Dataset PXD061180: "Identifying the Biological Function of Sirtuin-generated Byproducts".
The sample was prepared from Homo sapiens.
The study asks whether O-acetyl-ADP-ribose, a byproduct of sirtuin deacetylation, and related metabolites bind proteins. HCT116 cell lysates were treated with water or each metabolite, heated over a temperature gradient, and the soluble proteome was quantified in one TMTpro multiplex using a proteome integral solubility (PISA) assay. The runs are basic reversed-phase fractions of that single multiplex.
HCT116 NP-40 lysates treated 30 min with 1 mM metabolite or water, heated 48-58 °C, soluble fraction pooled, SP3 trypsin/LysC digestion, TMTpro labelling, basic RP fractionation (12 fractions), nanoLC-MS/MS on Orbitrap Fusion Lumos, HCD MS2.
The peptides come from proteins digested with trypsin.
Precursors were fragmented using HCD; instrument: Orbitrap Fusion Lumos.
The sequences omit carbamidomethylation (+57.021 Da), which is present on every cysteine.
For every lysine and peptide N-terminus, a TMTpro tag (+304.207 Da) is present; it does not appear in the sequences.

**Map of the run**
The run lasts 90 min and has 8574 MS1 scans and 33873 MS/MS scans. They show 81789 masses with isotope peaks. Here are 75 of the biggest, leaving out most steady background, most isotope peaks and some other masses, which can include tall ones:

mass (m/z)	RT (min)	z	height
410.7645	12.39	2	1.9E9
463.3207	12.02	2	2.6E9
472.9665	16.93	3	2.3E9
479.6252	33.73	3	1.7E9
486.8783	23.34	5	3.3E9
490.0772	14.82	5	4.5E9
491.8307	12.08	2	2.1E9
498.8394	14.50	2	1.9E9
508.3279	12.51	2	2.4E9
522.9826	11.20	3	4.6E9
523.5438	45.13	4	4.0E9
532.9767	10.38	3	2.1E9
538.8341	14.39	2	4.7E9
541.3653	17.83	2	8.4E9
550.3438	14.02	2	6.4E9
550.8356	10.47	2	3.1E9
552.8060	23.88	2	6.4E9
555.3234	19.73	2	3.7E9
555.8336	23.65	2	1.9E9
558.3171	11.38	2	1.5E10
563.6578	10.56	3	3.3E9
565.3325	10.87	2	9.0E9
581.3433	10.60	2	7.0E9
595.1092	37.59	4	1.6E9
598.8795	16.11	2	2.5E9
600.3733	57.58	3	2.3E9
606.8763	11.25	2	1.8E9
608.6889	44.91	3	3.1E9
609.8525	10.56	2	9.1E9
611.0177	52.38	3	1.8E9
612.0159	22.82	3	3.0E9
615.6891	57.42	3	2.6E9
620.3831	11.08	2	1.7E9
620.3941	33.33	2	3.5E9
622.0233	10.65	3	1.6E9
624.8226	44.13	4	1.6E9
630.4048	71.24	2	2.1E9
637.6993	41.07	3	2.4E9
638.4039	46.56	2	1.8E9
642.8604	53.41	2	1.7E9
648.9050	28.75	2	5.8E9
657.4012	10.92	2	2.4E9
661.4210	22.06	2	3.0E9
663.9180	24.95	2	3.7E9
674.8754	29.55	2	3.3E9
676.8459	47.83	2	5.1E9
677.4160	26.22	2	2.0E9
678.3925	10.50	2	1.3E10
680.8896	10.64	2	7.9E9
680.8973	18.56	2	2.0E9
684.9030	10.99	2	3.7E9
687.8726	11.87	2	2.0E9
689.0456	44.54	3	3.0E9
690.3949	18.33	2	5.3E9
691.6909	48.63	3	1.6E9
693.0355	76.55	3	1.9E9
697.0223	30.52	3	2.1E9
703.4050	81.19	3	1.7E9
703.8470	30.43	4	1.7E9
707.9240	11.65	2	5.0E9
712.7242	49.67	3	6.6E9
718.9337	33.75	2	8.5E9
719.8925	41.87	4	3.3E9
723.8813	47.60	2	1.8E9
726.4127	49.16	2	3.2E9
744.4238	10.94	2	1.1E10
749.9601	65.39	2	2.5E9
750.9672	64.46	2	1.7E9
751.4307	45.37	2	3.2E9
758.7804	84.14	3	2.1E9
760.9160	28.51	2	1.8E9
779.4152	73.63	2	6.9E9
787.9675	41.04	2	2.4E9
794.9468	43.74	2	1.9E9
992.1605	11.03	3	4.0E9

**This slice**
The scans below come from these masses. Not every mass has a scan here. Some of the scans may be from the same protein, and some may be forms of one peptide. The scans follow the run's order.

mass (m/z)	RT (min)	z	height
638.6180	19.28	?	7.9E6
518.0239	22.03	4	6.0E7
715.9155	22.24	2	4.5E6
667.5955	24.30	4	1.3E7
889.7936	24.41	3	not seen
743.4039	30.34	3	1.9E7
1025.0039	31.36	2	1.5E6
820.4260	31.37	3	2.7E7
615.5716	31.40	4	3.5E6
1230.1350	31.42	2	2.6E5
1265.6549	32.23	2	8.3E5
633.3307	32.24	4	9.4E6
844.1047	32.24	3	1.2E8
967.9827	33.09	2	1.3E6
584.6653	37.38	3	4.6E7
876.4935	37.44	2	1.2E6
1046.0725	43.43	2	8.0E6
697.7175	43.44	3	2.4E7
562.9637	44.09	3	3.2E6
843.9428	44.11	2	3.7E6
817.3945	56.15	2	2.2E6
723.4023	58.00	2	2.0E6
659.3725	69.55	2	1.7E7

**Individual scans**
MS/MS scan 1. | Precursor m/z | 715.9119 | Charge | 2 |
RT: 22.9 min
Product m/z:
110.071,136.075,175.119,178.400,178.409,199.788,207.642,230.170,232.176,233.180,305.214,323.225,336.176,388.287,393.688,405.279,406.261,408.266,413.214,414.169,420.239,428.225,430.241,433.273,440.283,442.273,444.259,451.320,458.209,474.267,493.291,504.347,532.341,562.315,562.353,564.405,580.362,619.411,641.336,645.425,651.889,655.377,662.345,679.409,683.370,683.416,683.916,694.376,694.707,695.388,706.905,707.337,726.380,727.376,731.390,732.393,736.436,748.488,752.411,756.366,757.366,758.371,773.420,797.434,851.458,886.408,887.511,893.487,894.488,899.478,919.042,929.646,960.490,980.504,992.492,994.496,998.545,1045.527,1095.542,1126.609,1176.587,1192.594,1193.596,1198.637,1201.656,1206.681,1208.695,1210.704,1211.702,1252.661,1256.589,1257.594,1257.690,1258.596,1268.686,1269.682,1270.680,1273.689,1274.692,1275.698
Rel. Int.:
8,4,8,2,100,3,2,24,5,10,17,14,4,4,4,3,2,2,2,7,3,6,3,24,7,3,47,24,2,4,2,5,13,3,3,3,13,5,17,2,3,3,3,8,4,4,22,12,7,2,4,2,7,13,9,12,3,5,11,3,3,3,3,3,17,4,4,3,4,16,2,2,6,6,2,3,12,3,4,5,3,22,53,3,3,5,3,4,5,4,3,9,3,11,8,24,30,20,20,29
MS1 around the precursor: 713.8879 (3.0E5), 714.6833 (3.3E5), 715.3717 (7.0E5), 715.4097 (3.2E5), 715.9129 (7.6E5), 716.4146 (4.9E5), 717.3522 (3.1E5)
Leading candidate: QVFGDEK (high)
Peaks accounted for: 305.214 intact tag, 405.279 a1, 433.273 b1, 451.320 y1, 504.347 a2, 532.341 b2, 562.353 y2-H2O, 580.362 y2, 679.409 b3, 695.388 y3, 706.905 precursor-H2O++, 736.436 b4, 752.411 y4, 851.458 b5, 899.478 y5, 980.504 b6, 998.545 y6

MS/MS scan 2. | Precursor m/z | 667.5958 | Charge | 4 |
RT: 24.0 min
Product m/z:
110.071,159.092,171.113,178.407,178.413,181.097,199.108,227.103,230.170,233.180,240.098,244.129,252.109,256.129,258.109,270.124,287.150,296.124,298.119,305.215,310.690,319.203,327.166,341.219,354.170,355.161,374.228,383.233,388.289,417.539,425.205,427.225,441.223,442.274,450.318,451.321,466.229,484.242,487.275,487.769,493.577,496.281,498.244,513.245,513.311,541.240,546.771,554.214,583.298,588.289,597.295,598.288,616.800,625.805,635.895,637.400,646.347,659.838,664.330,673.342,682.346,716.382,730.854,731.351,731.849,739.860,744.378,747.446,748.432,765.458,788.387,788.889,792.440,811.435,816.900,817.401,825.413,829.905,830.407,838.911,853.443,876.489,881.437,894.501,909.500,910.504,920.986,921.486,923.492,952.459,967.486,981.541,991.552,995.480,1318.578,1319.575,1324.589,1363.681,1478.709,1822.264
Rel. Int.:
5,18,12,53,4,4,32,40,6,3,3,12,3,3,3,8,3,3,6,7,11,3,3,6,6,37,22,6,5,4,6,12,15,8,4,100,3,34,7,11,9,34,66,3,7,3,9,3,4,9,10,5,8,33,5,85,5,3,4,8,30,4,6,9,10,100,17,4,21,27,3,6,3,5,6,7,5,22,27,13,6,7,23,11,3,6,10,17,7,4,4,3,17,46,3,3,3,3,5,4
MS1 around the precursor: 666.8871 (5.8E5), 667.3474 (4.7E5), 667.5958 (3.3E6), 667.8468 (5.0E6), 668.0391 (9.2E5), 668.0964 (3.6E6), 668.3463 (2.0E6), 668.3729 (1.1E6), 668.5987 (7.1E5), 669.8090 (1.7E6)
Leading candidate: HACAHNPTGIDPTPEQWK (high)
Peaks accounted for: 110.071 Imm-H, 159.092 Imm-W, 171.113 internal-GI, 181.097 internal-PT-H2O, 199.108 internal-PT, 227.103 internal-PE, 240.098 internal-EQ-H2O, 252.109 internal-HN, 256.129 internal-PTG, 258.109 internal-EQ, 305.215 intact tag, 310.690 y2-NH3++, 319.203 y2++, 355.161 internal-PEQ, 383.233 y3++, 417.539 b9+++, 425.205 internal-PTPE, 441.223 b5++, 442.274 b1, 451.321 y1, 484.242 internal-PTGID, 487.275 y5-H2O++, 487.769 y5-NH3++, 493.577 b11+++, 496.281 y5++, 498.244 b6++, 513.311 b2, 541.240 internal-PEQW, 546.771 b7++, 588.289 b8-H2O++, 597.295 b8++, 616.800 b9-H2O++, 625.805 b9++, 637.400 y2, 673.342 b3, 682.346 b10++, 716.382 a4, 730.854 b11-H2O++, 731.351 b11-NH3++, 731.849 b11-NH3++ 13C, 739.860 b11++, 744.378 b4, 747.446 y3-H2O, 748.432 y3-NH3, 765.458 y3, 788.387 b12++, 788.889 b12++ 13C, 829.905 b13-H2O++, 830.407 b13-H2O++ 13C, 838.911 b13++, 853.443 a5, 876.489 y4-H2O, 881.437 b5, 894.501 y4, 967.486 a6, 991.552 y5, 995.480 b6, 1363.681 b10, 1478.709 b11

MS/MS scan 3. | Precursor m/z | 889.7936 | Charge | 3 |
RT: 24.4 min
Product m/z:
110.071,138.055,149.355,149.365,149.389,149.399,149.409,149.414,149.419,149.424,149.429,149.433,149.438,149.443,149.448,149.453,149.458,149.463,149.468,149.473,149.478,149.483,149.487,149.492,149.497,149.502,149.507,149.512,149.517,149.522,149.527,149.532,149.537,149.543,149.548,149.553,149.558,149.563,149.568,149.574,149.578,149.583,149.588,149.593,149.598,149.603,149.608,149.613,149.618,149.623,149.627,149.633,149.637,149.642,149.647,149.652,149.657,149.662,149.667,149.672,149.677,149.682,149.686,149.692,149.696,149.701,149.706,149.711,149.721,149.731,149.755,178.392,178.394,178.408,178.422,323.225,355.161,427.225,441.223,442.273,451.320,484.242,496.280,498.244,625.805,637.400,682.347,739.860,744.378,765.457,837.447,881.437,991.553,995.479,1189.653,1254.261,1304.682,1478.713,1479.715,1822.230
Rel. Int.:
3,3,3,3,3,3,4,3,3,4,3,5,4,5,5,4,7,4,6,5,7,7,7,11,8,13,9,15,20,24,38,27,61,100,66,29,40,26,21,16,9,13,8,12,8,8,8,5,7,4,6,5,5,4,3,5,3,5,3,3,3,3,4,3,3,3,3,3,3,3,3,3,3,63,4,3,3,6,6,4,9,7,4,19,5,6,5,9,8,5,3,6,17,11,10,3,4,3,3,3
Same neutral mass as scan 2, in a different charge state and at about the same time. The peaks in common include scan 2's b10++, b11, b11++, y1, y2, y3, y5 and y5++.
Leading candidate: HACAHNPTGIDPTPEQWK (fairly high)
Peaks accounted for: 110.071 Imm-H, 441.223 b5++, 442.273 b1, 451.320 y1, 496.280 y5++, 498.244 b6++, 625.805 b9++, 637.400 y2, 682.347 b10++, 739.860 b11++, 744.378 b4, 765.457 y3, 881.437 b5, 991.553 y5, 995.479 b6, 1189.653 y7, 1304.682 y8, 1478.713 b11, 1479.715 b11 13C

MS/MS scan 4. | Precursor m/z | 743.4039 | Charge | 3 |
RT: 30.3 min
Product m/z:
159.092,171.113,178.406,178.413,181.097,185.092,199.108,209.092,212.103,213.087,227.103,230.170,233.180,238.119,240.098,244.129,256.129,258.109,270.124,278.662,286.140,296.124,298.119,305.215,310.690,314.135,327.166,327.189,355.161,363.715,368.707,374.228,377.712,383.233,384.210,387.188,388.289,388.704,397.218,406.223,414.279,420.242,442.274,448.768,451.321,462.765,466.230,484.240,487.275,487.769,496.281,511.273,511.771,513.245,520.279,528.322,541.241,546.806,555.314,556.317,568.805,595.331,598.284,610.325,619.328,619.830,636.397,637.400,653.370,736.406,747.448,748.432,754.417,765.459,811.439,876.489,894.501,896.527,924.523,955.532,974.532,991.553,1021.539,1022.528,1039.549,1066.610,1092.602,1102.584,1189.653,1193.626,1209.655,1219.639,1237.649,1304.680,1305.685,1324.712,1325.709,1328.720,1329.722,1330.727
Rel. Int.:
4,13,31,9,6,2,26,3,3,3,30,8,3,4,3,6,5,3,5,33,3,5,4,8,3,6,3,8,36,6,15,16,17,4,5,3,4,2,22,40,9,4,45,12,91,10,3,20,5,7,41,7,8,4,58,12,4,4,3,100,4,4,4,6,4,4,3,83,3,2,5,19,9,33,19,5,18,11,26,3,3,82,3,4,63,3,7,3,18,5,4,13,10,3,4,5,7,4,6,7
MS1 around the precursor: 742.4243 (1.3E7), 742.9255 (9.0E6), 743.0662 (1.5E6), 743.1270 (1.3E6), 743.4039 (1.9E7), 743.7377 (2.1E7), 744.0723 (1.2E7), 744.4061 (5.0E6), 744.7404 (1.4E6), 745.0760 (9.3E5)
Against scan 2, this peptide measures about 439.16 Da lighter. The peaks in common include that scan's b1, y1, y2, y3, y3++, y4, y5 and y5++. Shifted by that mass, divided by the ion's charge: scan 2's b6 to 556.317 (b2 here), b6++ to 278.662 (b2++ here), b7++ to 327.189 (b3++ here), b8++ to 377.712 (b4++ here), b9++ to 406.223 (b5++ here).
Leading candidate: HNPTGIDPTPEQWK (high)
Peaks accounted for: 159.092 Imm-W, 171.113 internal-GI, 181.097 internal-PT-H2O, 185.092 internal-DP-CO, 199.108 internal-PT, 209.092 internal-PE-H2O, 212.103 internal-NP, 213.087 internal-DP, 227.103 internal-PE, 238.119 internal-PTG-H2O, 240.098 internal-EQ-H2O, 256.129 internal-PTG, 258.109 internal-EQ, 278.662 b2++, 286.140 internal-GID, 296.124 internal-DPT-H2O, 305.215 intact tag, 310.690 y2-NH3++, 314.135 internal-DPT, 327.189 b3++, 355.161 internal-PEQ, 368.707 b4-H2O++, 377.712 b4++, 383.233 y3++, 387.188 internal-TGID, 397.218 b5-H2O++, 406.223 b5++, 414.279 a1, 442.274 b1, 451.321 y1, 462.765 b6++, 484.240 internal-PTGID, 487.275 y5-H2O++, 487.769 y5-NH3++, 496.281 y5++, 511.273 b7-H2O++, 511.771 b7-NH3++, 520.279 b7++, 528.322 a2, 541.241 internal-PEQW, 546.806 y6++, 556.317 b2, 568.805 b8++, 595.331 y7++, 610.325 b9-H2O++, 619.328 b9++, 619.830 b9++ 13C, 637.400 y2, 653.370 b3, 736.406 b4-H2O, 747.448 y3-H2O, 748.432 y3-NH3, 754.417 b4, 765.459 y3, 811.439 b5, 876.489 y4-H2O, 894.501 y4, 896.527 a6, 924.523 b6, 974.532 y5-NH3, 991.553 y5, 1021.539 b7-H2O, 1022.528 b7-NH3, 1039.549 b7, 1092.602 y6, 1189.653 y7, 1209.655 a9, 1219.639 b9-H2O, 1237.649 b9, 1304.680 y8, 1305.685 y8 13C

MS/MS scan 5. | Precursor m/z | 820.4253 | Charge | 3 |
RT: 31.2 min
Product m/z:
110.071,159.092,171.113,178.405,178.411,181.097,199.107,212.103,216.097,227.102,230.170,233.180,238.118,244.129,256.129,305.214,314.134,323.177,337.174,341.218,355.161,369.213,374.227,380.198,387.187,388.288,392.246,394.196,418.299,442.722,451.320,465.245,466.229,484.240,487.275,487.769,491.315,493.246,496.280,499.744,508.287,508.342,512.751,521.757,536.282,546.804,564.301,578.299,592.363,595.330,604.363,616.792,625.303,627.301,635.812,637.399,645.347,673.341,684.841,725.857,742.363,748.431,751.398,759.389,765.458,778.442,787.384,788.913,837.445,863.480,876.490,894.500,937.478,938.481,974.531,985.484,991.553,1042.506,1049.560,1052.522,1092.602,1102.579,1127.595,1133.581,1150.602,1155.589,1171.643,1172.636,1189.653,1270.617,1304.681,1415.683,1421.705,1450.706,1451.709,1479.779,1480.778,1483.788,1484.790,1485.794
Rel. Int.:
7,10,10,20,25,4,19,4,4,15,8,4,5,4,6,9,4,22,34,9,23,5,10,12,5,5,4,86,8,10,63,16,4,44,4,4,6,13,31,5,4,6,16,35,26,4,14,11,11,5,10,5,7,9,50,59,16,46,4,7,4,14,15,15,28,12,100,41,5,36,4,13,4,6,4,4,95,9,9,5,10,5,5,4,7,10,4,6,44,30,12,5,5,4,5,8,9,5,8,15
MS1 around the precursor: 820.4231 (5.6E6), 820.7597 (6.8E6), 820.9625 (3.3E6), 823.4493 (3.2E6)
Against scan 2, the neutral mass is about 208.10 Da lighter. Recurring here: that scan's y1, y2, y3, y4, y5 and y5++. Shifted by that mass, divided by the ion's charge: that scan's b3 to 465.245 (b1 here), b4 to 536.282 (b2 here), b5 to 673.341 (b3 here), b5++ to 337.174 (b3++ here), b6 to 787.384 (b4 here).
Leading candidate: CAHNPTGIDPTPEQWK (high)
Peaks accounted for: 110.071 Imm-H, 159.092 Imm-W, 171.113 internal-GI, 181.097 internal-PT-H2O, 199.107 internal-PT, 212.103 internal-NP, 227.102 internal-PE, 238.118 internal-PTG-H2O, 256.129 internal-PTG, 305.214 intact tag, 314.134 internal-DPT, 337.174 b3++, 355.161 internal-PEQ, 369.213 internal-PTGI, 387.187 internal-TGID, 394.196 b4++, 442.722 b5++, 451.320 y1, 465.245 b1, 484.240 b6-H2O++, 487.275 y5-H2O++, 487.769 y5-NH3++, 493.246 b6++, 496.280 y5++, 508.287 a2, 512.751 b7-H2O++, 521.757 b7++, 536.282 b2, 546.804 y6++, 578.299 b8++, 595.330 y7++, 627.301 b9-NH3++, 635.812 b9++, 637.399 y2, 645.347 a3, 673.341 b3, 725.857 b11-H2O++, 748.431 y3-NH3, 759.389 a4, 765.458 y3, 787.384 b4, 876.490 y4-H2O, 894.500 y4, 974.531 y5-NH3, 985.484 b6, 991.553 y5, 1042.506 b7, 1092.602 y6, 1127.595 a8, 1155.589 b8, 1171.643 y7-H2O, 1172.636 y7-NH3, 1189.653 y7, 1270.617 b9, 1304.681 y8, 1450.706 b11-H2O, 1451.709 b11-H2O 13C

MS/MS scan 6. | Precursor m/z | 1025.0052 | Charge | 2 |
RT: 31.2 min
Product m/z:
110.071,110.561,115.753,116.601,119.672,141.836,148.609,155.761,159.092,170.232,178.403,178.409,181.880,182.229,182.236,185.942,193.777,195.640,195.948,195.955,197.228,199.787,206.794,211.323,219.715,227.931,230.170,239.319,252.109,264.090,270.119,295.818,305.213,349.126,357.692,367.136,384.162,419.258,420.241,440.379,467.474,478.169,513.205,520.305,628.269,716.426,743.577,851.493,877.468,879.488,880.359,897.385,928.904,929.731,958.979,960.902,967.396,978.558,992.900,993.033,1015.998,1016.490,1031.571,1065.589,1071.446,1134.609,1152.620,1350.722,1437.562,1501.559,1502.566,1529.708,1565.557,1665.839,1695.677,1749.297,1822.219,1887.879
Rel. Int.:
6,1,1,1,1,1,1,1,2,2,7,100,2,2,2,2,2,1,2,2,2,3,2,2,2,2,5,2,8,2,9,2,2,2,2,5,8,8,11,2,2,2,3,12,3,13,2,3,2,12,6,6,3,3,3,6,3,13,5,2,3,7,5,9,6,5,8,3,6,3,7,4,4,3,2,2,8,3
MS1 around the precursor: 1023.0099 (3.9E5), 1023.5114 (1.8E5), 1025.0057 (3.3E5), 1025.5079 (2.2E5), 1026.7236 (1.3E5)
Leading candidate: NTPVYVSSPTWENHN (high)
Peaks accounted for: 110.071 Imm-H, 159.092 Imm-W, 252.109 y2-H2O, 270.119 y2, 305.213 intact tag, 367.136 y3-NH3, 384.162 y3, 419.258 b1, 513.205 y4, 520.305 b2, 628.269 internal-PTWEN, 716.426 b4, 851.493 a5, 879.488 b5, 880.359 y7-NH3, 897.385 y7, 958.979 b14++, 967.396 y8-NH3, 978.558 b6, 1015.998 precursor-H2O++, 1016.490 precursor-NH3++, 1065.589 b7, 1071.446 y9, 1134.609 b8-H2O, 1152.620 b8, 1350.722 b10, 1529.708 y13, 1665.839 b12

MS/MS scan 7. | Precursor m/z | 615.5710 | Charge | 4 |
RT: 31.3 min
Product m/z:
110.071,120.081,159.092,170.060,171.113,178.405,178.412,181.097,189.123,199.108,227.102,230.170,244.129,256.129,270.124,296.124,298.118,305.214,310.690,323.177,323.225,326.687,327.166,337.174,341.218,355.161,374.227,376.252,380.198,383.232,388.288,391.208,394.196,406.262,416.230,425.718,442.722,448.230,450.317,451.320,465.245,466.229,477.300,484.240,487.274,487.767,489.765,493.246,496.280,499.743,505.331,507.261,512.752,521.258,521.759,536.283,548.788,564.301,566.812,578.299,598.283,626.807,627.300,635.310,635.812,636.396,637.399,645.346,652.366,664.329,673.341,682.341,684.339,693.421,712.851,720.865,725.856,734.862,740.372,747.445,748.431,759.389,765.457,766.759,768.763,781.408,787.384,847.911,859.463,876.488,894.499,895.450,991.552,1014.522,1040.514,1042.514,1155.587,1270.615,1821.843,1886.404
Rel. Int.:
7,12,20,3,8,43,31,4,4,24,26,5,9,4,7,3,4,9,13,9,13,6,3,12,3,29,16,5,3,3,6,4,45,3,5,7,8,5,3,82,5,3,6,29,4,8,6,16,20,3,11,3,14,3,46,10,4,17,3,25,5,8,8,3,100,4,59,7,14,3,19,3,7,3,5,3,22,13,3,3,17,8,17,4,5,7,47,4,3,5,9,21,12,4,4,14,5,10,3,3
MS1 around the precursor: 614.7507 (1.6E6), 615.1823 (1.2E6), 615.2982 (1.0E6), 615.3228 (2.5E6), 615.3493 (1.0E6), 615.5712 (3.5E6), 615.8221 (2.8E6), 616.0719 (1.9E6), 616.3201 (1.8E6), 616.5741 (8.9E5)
The same neutral mass as scan 5, at another charge and at about the same time. The peaks in common include that scan's b9, b9++, y1, y2, y3, y4, y5 and y5++.
Leading candidate: CAHNPTGIDPTPEQWK (high)
Peaks accounted for: 110.071 Imm-H, 159.092 Imm-W, 171.113 internal-GI, 181.097 internal-PT-H2O, 199.108 internal-PT, 227.102 internal-PE, 256.129 internal-PTG, 305.214 intact tag, 310.690 y2-NH3++, 337.174 b3++, 355.161 internal-PEQ, 383.232 y3++, 394.196 b4++, 442.722 b5++, 451.320 y1, 465.245 b1, 484.240 b6-H2O++, 487.274 y5-H2O++, 487.767 y5-NH3++, 493.246 b6++, 496.280 y5++, 512.752 b7-H2O++, 521.759 b7++, 536.283 b2, 578.299 b8++, 626.807 b9-H2O++, 627.300 b9-NH3++, 635.812 b9++, 637.399 y2, 645.346 a3, 673.341 b3, 684.339 b10++, 725.856 b11-H2O++, 734.862 b11++, 747.445 y3-H2O, 748.431 y3-NH3, 759.389 a4, 765.457 y3, 787.384 b4, 847.911 b13++, 876.488 y4-H2O, 894.499 y4, 991.552 y5, 1042.514 b7, 1155.587 b8, 1270.615 b9

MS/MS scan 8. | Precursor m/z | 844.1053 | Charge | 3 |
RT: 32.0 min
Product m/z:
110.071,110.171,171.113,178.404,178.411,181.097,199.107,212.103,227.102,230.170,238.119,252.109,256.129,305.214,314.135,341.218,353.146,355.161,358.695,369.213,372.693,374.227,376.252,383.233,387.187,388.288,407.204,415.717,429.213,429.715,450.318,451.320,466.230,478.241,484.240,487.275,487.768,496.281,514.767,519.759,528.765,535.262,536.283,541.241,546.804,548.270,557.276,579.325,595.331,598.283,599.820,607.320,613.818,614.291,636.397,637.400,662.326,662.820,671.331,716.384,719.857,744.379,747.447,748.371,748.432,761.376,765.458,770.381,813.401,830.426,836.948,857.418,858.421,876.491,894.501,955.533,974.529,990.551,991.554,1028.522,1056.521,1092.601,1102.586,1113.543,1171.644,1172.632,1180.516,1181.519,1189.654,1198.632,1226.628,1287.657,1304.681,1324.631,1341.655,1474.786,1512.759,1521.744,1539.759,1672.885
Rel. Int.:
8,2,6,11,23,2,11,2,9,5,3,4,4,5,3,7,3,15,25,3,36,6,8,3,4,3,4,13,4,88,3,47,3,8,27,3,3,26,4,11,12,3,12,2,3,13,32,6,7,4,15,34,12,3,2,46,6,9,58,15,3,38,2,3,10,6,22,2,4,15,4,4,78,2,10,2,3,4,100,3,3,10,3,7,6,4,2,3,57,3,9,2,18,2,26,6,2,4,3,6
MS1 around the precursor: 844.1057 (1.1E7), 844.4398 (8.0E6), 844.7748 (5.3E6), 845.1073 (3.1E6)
Compared with scan 7, the neutral mass is about 71.04 Da heavier. The peaks in common include that scan's y1, y2, y3, y3++, y4, y5 and y5++. Moved by the same mass, divided by the ion's charge: that scan's b1 to 536.283 (b2 here), b2 to 607.320 (b3 here), b3 to 744.379 (b4 here), b3++ to 372.693 (b4++ here), b4 to 858.421 (b5 here).
Leading candidate: ACAHNPTGIDPTPEQWK (high)
Peaks accounted for: 110.071 Imm-H, 171.113 internal-GI, 181.097 internal-PT-H2O, 199.107 internal-PT, 212.103 internal-NP, 227.102 internal-PE, 238.119 internal-PTG-H2O, 252.109 internal-HN, 256.129 internal-PTG, 305.214 intact tag, 314.135 internal-DPT, 355.161 internal-PEQ, 369.213 internal-PTGI, 372.693 b4++, 376.252 b1, 383.233 y3++, 387.187 internal-TGID, 429.715 b5++, 451.320 y1, 478.241 b6++, 484.240 internal-PTGID, 487.275 y5-H2O++, 487.768 y5-NH3++, 496.281 y5++, 519.759 b7-H2O++, 528.765 b7++, 536.283 b2, 541.241 internal-PEQW, 546.804 y6++, 548.270 b8-H2O++, 557.276 b8++, 579.325 a3, 595.331 y7++, 607.320 b3, 613.818 b9++, 637.400 y2, 662.326 b10-H2O++, 662.820 b10-NH3++, 671.331 b10++, 716.384 a4, 719.857 b11++, 744.379 b4, 747.447 y3-H2O, 748.432 y3-NH3, 761.376 b12-H2O++, 765.458 y3, 770.381 b12++, 830.426 a5, 836.948 y12++, 858.421 b5, 876.491 y4-H2O, 894.501 y4, 974.529 y5-NH3, 991.554 y5, 1028.522 a7, 1056.521 b7, 1092.601 y6, 1113.543 b8, 1171.644 y7-H2O, 1172.632 y7-NH3, 1189.654 y7, 1198.632 a9, 1226.628 b9, 1287.657 y8-NH3, 1304.681 y8, 1324.631 b10-NH3, 1341.655 b10, 1474.786 y10, 1521.744 b12-H2O, 1539.759 b12, 1672.885 y12

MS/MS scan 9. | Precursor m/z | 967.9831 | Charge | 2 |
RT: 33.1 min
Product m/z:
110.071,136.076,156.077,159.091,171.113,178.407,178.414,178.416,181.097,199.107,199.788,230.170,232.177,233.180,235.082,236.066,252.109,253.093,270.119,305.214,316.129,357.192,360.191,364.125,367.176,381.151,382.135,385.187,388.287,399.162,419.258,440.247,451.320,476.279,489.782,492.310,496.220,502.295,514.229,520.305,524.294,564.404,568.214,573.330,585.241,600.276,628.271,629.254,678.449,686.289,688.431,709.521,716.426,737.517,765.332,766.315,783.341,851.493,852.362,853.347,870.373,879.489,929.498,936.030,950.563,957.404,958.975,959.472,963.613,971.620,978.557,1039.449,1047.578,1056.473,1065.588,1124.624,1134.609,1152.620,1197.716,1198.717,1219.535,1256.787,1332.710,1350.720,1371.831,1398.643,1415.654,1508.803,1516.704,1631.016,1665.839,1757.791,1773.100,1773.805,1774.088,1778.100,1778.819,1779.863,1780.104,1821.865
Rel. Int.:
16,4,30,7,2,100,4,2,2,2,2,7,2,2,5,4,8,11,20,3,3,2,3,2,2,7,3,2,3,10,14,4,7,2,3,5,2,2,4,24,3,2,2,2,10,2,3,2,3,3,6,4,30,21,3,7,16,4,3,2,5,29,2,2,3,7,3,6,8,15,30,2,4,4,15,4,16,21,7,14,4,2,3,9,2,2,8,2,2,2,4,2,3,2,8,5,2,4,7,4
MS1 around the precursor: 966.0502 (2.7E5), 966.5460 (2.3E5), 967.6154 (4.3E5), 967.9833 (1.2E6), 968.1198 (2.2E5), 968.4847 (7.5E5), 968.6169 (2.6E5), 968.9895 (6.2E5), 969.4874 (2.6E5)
Compared with scan 6, the neutral mass is about 114.04 Da lighter. Recurring here: scan 6's b2, b4, b5, b6, b7, b8, b10 and b12. Moved by the same mass: that scan's y2 to 156.077 (y1 here), y3 to 270.119 (y2 here), y4 to 399.162 (y3 here), y7 to 783.341 (y6 here), y9 to 957.404 (y8 here).
Leading candidate: NTPVYVSSPTWENH (high)
Peaks accounted for: 110.071 Imm-H, 136.076 Imm-Y, 156.077 y1, 159.091 Imm-W, 171.113 internal-TP-CO, 181.097 internal-TP-H2O, 199.107 internal-TP, 252.109 y2-H2O, 253.093 y2-NH3, 270.119 y2, 305.214 intact tag, 316.129 internal-WE, 360.191 internal-PVY, 367.176 internal-PTW-H2O, 381.151 y3-H2O, 382.135 y3-NH3, 385.187 internal-PTW, 399.162 y3, 419.258 b1, 492.310 a2, 502.295 b2-H2O, 514.229 internal-PTWE, 520.305 b2, 568.214 y4-NH3, 585.241 y4, 628.271 internal-PTWEN, 686.289 y5, 688.431 a4, 716.426 b4, 765.332 y6-H2O, 766.315 y6-NH3, 783.341 y6, 851.493 a5, 852.362 y7-H2O, 853.347 y7-NH3, 870.373 y7, 879.489 b5, 950.563 a6, 957.404 y8, 958.975 precursor-H2O++, 959.472 precursor-NH3++, 978.557 b6, 1039.449 y9-NH3, 1047.578 b7-H2O, 1056.473 y9, 1065.588 b7, 1124.624 a8, 1134.609 b8-H2O, 1152.620 b8, 1219.535 y10, 1332.710 b10-H2O, 1350.720 b10, 1398.643 y12-NH3, 1415.654 y12, 1516.704 y13, 1665.839 b12

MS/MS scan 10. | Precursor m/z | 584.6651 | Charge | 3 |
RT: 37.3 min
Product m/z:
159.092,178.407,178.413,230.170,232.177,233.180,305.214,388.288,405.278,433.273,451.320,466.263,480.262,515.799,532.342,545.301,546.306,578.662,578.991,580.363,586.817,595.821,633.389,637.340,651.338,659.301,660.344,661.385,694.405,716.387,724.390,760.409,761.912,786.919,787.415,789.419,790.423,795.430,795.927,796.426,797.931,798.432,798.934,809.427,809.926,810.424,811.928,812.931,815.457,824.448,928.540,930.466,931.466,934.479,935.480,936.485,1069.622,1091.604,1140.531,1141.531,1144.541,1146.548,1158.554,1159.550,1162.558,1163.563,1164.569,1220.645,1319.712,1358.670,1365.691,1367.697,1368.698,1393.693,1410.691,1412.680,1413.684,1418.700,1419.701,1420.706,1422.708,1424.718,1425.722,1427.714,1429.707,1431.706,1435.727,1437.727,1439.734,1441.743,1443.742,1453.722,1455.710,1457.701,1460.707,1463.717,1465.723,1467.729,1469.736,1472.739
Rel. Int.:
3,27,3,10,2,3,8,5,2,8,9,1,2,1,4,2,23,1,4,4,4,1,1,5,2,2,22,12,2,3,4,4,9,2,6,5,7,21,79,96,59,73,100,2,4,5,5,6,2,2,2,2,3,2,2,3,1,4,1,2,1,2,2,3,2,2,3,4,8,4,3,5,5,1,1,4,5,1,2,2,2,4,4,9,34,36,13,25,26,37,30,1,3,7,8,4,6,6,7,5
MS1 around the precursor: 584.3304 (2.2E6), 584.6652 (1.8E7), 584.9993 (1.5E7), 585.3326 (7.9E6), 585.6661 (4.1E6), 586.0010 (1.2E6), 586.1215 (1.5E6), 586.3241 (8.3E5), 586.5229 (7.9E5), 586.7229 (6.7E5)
Leading candidate: QVEYLVNEK with a sodium ion in place of a proton (+21.982 Da) (unlocalised) (fairly high)
Peaks accounted for: 305.214 intact tag, 405.278 a1, 433.273 b1, 451.320 y1, 532.342 b2, 546.306 y6++, 578.662 precursor-H2O+++, 578.991 precursor-NH3+++, 633.389 a3, 661.385 b3, 716.387 y3, 798.432 y4-NH3, 815.457 y4, 824.448 b4, 928.540 y5, 1091.604 y6, 1220.645 y7, 1319.712 y8

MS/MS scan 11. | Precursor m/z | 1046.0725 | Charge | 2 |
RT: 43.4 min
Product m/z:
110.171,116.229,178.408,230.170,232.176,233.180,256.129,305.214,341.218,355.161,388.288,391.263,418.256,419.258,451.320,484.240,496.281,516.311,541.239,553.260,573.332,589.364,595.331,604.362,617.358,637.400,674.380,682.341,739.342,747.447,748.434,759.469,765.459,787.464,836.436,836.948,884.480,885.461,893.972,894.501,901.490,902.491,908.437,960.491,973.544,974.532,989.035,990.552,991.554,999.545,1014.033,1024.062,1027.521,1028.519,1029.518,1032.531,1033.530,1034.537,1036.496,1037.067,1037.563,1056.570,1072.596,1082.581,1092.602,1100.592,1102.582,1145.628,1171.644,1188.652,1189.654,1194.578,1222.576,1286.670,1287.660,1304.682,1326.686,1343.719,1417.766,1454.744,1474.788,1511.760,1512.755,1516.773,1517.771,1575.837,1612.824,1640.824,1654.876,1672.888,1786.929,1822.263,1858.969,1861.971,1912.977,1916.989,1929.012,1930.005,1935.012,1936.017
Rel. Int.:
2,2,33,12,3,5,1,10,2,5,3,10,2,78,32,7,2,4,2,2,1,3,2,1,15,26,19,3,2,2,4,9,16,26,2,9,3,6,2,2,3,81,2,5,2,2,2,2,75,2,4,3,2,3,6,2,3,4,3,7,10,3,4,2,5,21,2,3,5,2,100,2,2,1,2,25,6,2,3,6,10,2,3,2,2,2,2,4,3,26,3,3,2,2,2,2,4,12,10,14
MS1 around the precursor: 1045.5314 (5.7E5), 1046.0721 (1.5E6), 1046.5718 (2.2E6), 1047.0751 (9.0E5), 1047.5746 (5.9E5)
Compared with scan 4, this peptide measures about 137.06 Da lighter. Recurring here: that scan's y2, y3, y4, y5, y6, y7, y7++ and y8. Shifted by that mass: scan 4's b2 to 419.258 (b1 here), b3 to 516.311 (b2 here), b4 to 617.358 (b3 here), b5 to 674.380 (b4 here), b6 to 787.464 (b5 here).
Leading candidate: NPTGIDPTPEQWK (high)
Peaks accounted for: 256.129 internal-PTG, 305.214 intact tag, 355.161 internal-PEQ, 391.263 a1, 419.258 b1, 451.320 y1, 484.240 internal-PTGID, 516.311 b2, 541.239 internal-PEQW, 553.260 internal-PTPEQ, 589.364 a3, 595.331 y7++, 617.358 b3, 637.400 y2, 674.380 b4, 739.342 internal-PTPEQW, 747.447 y3-H2O, 748.434 y3-NH3, 759.469 a5, 765.459 y3, 787.464 b5, 836.948 y12++, 884.480 b6-H2O, 885.461 b6-NH3, 894.501 y4, 902.491 b6, 973.544 y5-H2O, 974.532 y5-NH3, 991.554 y5, 999.545 b7, 1037.067 precursor-H2O++, 1037.563 precursor-NH3++, 1072.596 a8, 1082.581 b8-H2O, 1092.602 y6, 1100.592 b8, 1171.644 y7-H2O, 1189.654 y7, 1286.670 y8-H2O, 1287.660 y8-NH3, 1304.682 y8, 1326.686 b10, 1417.766 y9, 1454.744 b11, 1474.788 y10, 1575.837 y11, 1612.824 a12, 1640.824 b12, 1654.876 y12-H2O, 1672.888 y12

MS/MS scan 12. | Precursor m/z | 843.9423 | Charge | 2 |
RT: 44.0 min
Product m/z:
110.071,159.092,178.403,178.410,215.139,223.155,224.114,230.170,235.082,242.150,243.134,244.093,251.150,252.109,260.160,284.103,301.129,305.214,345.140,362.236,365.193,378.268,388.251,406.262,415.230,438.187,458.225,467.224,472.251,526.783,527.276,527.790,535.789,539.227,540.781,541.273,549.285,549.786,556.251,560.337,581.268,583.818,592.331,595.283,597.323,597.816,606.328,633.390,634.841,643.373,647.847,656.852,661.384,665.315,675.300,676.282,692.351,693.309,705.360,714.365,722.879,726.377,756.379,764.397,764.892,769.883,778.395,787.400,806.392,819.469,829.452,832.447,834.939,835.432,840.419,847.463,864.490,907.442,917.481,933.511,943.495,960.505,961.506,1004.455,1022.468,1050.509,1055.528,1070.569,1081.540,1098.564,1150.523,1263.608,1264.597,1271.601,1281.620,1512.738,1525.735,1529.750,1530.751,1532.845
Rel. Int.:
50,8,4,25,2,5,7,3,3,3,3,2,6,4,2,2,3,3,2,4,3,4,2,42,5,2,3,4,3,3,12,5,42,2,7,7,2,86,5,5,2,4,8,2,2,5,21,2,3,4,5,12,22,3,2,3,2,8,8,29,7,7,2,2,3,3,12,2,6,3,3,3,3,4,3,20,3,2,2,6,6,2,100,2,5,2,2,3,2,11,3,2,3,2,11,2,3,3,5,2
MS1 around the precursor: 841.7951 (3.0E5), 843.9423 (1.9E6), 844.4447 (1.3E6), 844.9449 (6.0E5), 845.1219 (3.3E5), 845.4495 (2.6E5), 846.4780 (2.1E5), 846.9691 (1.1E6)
Leading candidate: TPGTWNHITDQI (high)
Peaks accounted for: 110.071 Imm-H, 159.092 Imm-W, 215.139 internal-IT, 223.155 internal-HI-CO, 224.114 internal-NH-CO, 242.150 y2-H2O, 243.134 y2-NH3, 244.093 internal-DQ, 251.150 internal-HI, 252.109 internal-NH, 260.160 y2, 301.129 internal-WN, 305.214 intact tag, 345.140 internal-TDQ, 365.193 internal-NHI, 378.268 a1, 406.262 b1, 438.187 internal-WNH, 458.225 y4-H2O, 467.224 internal-HITD, 540.781 b7-H2O++, 541.273 b7-NH3++, 549.786 b7++, 556.251 internal-PGTWN, 560.337 b3, 597.323 b8-H2O++, 597.816 b8-NH3++, 606.328 b8++, 633.390 a4, 643.373 b4-H2O, 647.847 b9-H2O++, 656.852 b9++, 661.384 b4, 693.309 internal-PGTWNH, 705.360 b10-H2O++, 714.365 b10++, 726.377 y6, 769.883 b11-NH3++, 778.395 b11++, 819.469 a5, 829.452 b5-H2O, 834.939 precursor-H2O++, 835.432 precursor-NH3++, 840.419 y7, 847.463 b5, 933.511 a6, 943.495 b6-H2O, 961.506 b6, 1070.569 a7, 1081.540 b7-NH3, 1098.564 b7, 1263.608 y11-H2O, 1264.597 y11-NH3, 1281.620 y11

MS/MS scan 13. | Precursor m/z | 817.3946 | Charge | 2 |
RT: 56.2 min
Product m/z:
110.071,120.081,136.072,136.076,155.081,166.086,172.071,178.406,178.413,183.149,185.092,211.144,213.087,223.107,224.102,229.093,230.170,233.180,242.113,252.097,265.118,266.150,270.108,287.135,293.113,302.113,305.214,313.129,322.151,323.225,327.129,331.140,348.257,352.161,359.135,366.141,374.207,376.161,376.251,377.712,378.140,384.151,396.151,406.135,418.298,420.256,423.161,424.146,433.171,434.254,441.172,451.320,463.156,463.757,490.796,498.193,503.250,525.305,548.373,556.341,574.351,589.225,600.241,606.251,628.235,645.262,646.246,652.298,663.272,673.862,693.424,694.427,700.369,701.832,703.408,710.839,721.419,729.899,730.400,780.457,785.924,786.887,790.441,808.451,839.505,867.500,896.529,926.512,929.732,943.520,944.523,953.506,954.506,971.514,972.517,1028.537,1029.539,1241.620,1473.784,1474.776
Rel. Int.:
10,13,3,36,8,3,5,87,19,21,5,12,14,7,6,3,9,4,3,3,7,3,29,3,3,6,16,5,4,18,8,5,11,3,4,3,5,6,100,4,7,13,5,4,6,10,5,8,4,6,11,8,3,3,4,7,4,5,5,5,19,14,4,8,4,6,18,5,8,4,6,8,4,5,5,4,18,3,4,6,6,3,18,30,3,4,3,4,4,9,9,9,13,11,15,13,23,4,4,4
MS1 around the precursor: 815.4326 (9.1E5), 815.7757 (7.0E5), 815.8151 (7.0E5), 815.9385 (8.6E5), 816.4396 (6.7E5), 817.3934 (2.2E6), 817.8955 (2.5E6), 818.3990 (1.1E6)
Leading candidate: APTFSYGPDGNGF (high)
Peaks accounted for: 120.081 Imm-F, 136.076 Imm-Y, 166.086 y1, 223.107 y2, 229.093 internal-GNG, 270.108 internal-GPD, 305.214 intact tag, 327.129 internal-GPDG, 348.257 a1, 376.161 y4-H2O, 376.251 b1, 384.151 internal-PDGN, 433.171 internal-YGPD, 441.172 internal-PDGNG, 556.341 b3-H2O, 574.351 b3, 589.225 y6-NH3, 606.251 y6, 645.262 y7-H2O, 646.246 y7-NH3, 663.272 y7, 693.424 a4, 703.408 b4-H2O, 721.419 b4, 780.457 a5, 790.441 b5-H2O, 808.451 b5, 943.520 a6, 944.523 a6 13C, 953.506 b6-H2O, 971.514 b6, 1028.537 b7

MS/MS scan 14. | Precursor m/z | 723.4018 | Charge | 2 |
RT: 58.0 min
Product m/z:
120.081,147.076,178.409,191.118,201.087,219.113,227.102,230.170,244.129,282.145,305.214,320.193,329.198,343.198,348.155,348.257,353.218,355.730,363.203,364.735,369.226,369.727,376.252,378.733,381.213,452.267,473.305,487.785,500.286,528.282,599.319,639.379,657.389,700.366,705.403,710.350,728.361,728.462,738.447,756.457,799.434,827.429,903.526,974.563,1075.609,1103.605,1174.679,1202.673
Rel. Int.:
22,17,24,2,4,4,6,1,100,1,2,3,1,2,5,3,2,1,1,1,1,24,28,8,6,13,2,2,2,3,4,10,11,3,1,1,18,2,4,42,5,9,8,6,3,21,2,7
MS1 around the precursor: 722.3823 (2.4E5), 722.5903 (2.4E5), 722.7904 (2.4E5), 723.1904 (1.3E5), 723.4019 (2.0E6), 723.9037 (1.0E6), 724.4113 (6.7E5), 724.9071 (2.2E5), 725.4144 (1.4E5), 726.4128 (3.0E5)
Leading candidate: APPSVFAEVPQ (high)
Peaks accounted for: 120.081 Imm-F, 147.076 y1, 191.118 internal-FA-CO, 201.087 internal-AE, 219.113 internal-FA, 227.102 y2-NH3, 244.129 y2, 282.145 internal-PPS, 305.214 intact tag, 343.198 y3, 348.155 internal-FAE, 348.257 a1, 376.252 b1, 381.213 internal-PPSV, 473.305 b2, 528.282 internal-PPSVF, 599.319 internal-PPSVFA, 639.379 b4-H2O, 657.389 b4, 728.462 a5, 738.447 b5-H2O, 756.457 b5, 903.526 b6, 974.563 b7, 1075.609 a8, 1103.605 b8, 1174.679 a9, 1202.673 b9

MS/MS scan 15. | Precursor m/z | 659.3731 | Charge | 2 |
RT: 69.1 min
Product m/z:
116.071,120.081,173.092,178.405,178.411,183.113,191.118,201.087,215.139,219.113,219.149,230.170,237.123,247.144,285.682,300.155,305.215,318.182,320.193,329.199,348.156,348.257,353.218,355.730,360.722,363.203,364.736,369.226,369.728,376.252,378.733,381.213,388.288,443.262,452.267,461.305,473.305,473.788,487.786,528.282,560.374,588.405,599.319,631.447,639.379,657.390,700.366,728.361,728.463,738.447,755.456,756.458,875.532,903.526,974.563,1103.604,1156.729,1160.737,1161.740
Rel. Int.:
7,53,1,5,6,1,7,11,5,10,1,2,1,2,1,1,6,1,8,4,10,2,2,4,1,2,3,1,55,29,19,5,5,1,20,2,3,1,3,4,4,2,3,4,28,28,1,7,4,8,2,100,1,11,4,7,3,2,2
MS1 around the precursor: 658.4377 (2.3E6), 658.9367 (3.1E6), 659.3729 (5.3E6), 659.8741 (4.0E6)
Against scan 14, the neutral mass is about 128.06 Da lighter. Shared peaks include that scan's b1, b2, b4, b5, b6, b7 and b8. Shifted by that mass: that scan's y2 to 116.071 (y1 here), y3 to 215.139 (y2 here).
Leading candidate: APPSVFAEVP (high)
Peaks accounted for: 116.071 y1, 120.081 Imm-F, 173.092 internal-AE-CO, 191.118 internal-FA-CO, 201.087 internal-AE, 215.139 y2, 219.113 internal-FA, 219.149 internal-VF-CO, 247.144 internal-VF, 300.155 internal-AEV, 305.215 intact tag, 318.182 internal-VFA, 348.156 internal-FAE, 348.257 a1, 376.252 b1, 381.213 internal-PPSV, 473.305 b2, 528.282 internal-PPSVF, 599.319 internal-PPSVFA, 639.379 b4-H2O, 657.390 b4, 728.463 a5, 738.447 b5-H2O, 756.458 b5, 875.532 a6, 903.526 b6, 974.563 b7, 1103.604 b8

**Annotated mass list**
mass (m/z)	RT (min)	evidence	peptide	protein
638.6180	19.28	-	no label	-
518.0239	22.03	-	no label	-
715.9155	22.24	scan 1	QVFGDEK	ZDHHC20 (or a close relative)
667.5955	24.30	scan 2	HACAHNPTGIDPTPEQWK	GOT1
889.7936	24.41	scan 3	HACAHNPTGIDPTPEQWK	GOT1
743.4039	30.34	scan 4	HNPTGIDPTPEQWK	GOT1
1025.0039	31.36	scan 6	NTPVYVSSPTWENHN	GOT1
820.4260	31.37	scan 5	CAHNPTGIDPTPEQWK	GOT1
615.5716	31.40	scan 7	CAHNPTGIDPTPEQWK	GOT1
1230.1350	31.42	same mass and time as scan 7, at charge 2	CAHNPTGIDPTPEQWK	GOT1
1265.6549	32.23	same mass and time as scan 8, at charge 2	ACAHNPTGIDPTPEQWK	GOT1
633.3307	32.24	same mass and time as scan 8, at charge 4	ACAHNPTGIDPTPEQWK	GOT1
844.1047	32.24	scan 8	ACAHNPTGIDPTPEQWK	GOT1
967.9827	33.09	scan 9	NTPVYVSSPTWENH	GOT1
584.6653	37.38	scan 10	QVEYLVNEK plus a sodium ion in place of a proton (+21.982 Da), site not determined	GOT1
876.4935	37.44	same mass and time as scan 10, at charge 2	QVEYLVNEK, carrying a sodium ion in place of a proton (+21.982 Da) at an undetermined site	GOT1
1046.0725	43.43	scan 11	NPTGIDPTPEQWK	GOT1
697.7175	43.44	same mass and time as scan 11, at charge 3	NPTGIDPTPEQWK	GOT1
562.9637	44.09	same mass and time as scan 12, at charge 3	TPGTWNHITDQI	GOT1
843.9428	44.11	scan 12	TPGTWNHITDQI	GOT1
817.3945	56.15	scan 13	APTFSYGPDGNGF	ZDHHC20
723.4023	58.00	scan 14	APPSVFAEVPQ	GOT1
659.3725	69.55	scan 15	APPSVFAEVP	GOT1

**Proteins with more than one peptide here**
- Scans 1 and 13: 2 peptides of Palmitoyltransferase ZDHHC20 (ZDHHC20, Q5W0Z9). These scans cover residues 247-259 and 269-275 of its 365 residues. 1 of the peptides could also come from a close relative.
- Scans 2, 3, 4, 5, 6, 7, 8, 9, 10, 11, 12, 14 and 15: 11 peptides of Aspartate aminotransferase, cytoplasmic (GOT1, P17174). These scans cover residues 2-12, 131-145, 190-207, 347-358 and 370-378 of its 413 residues.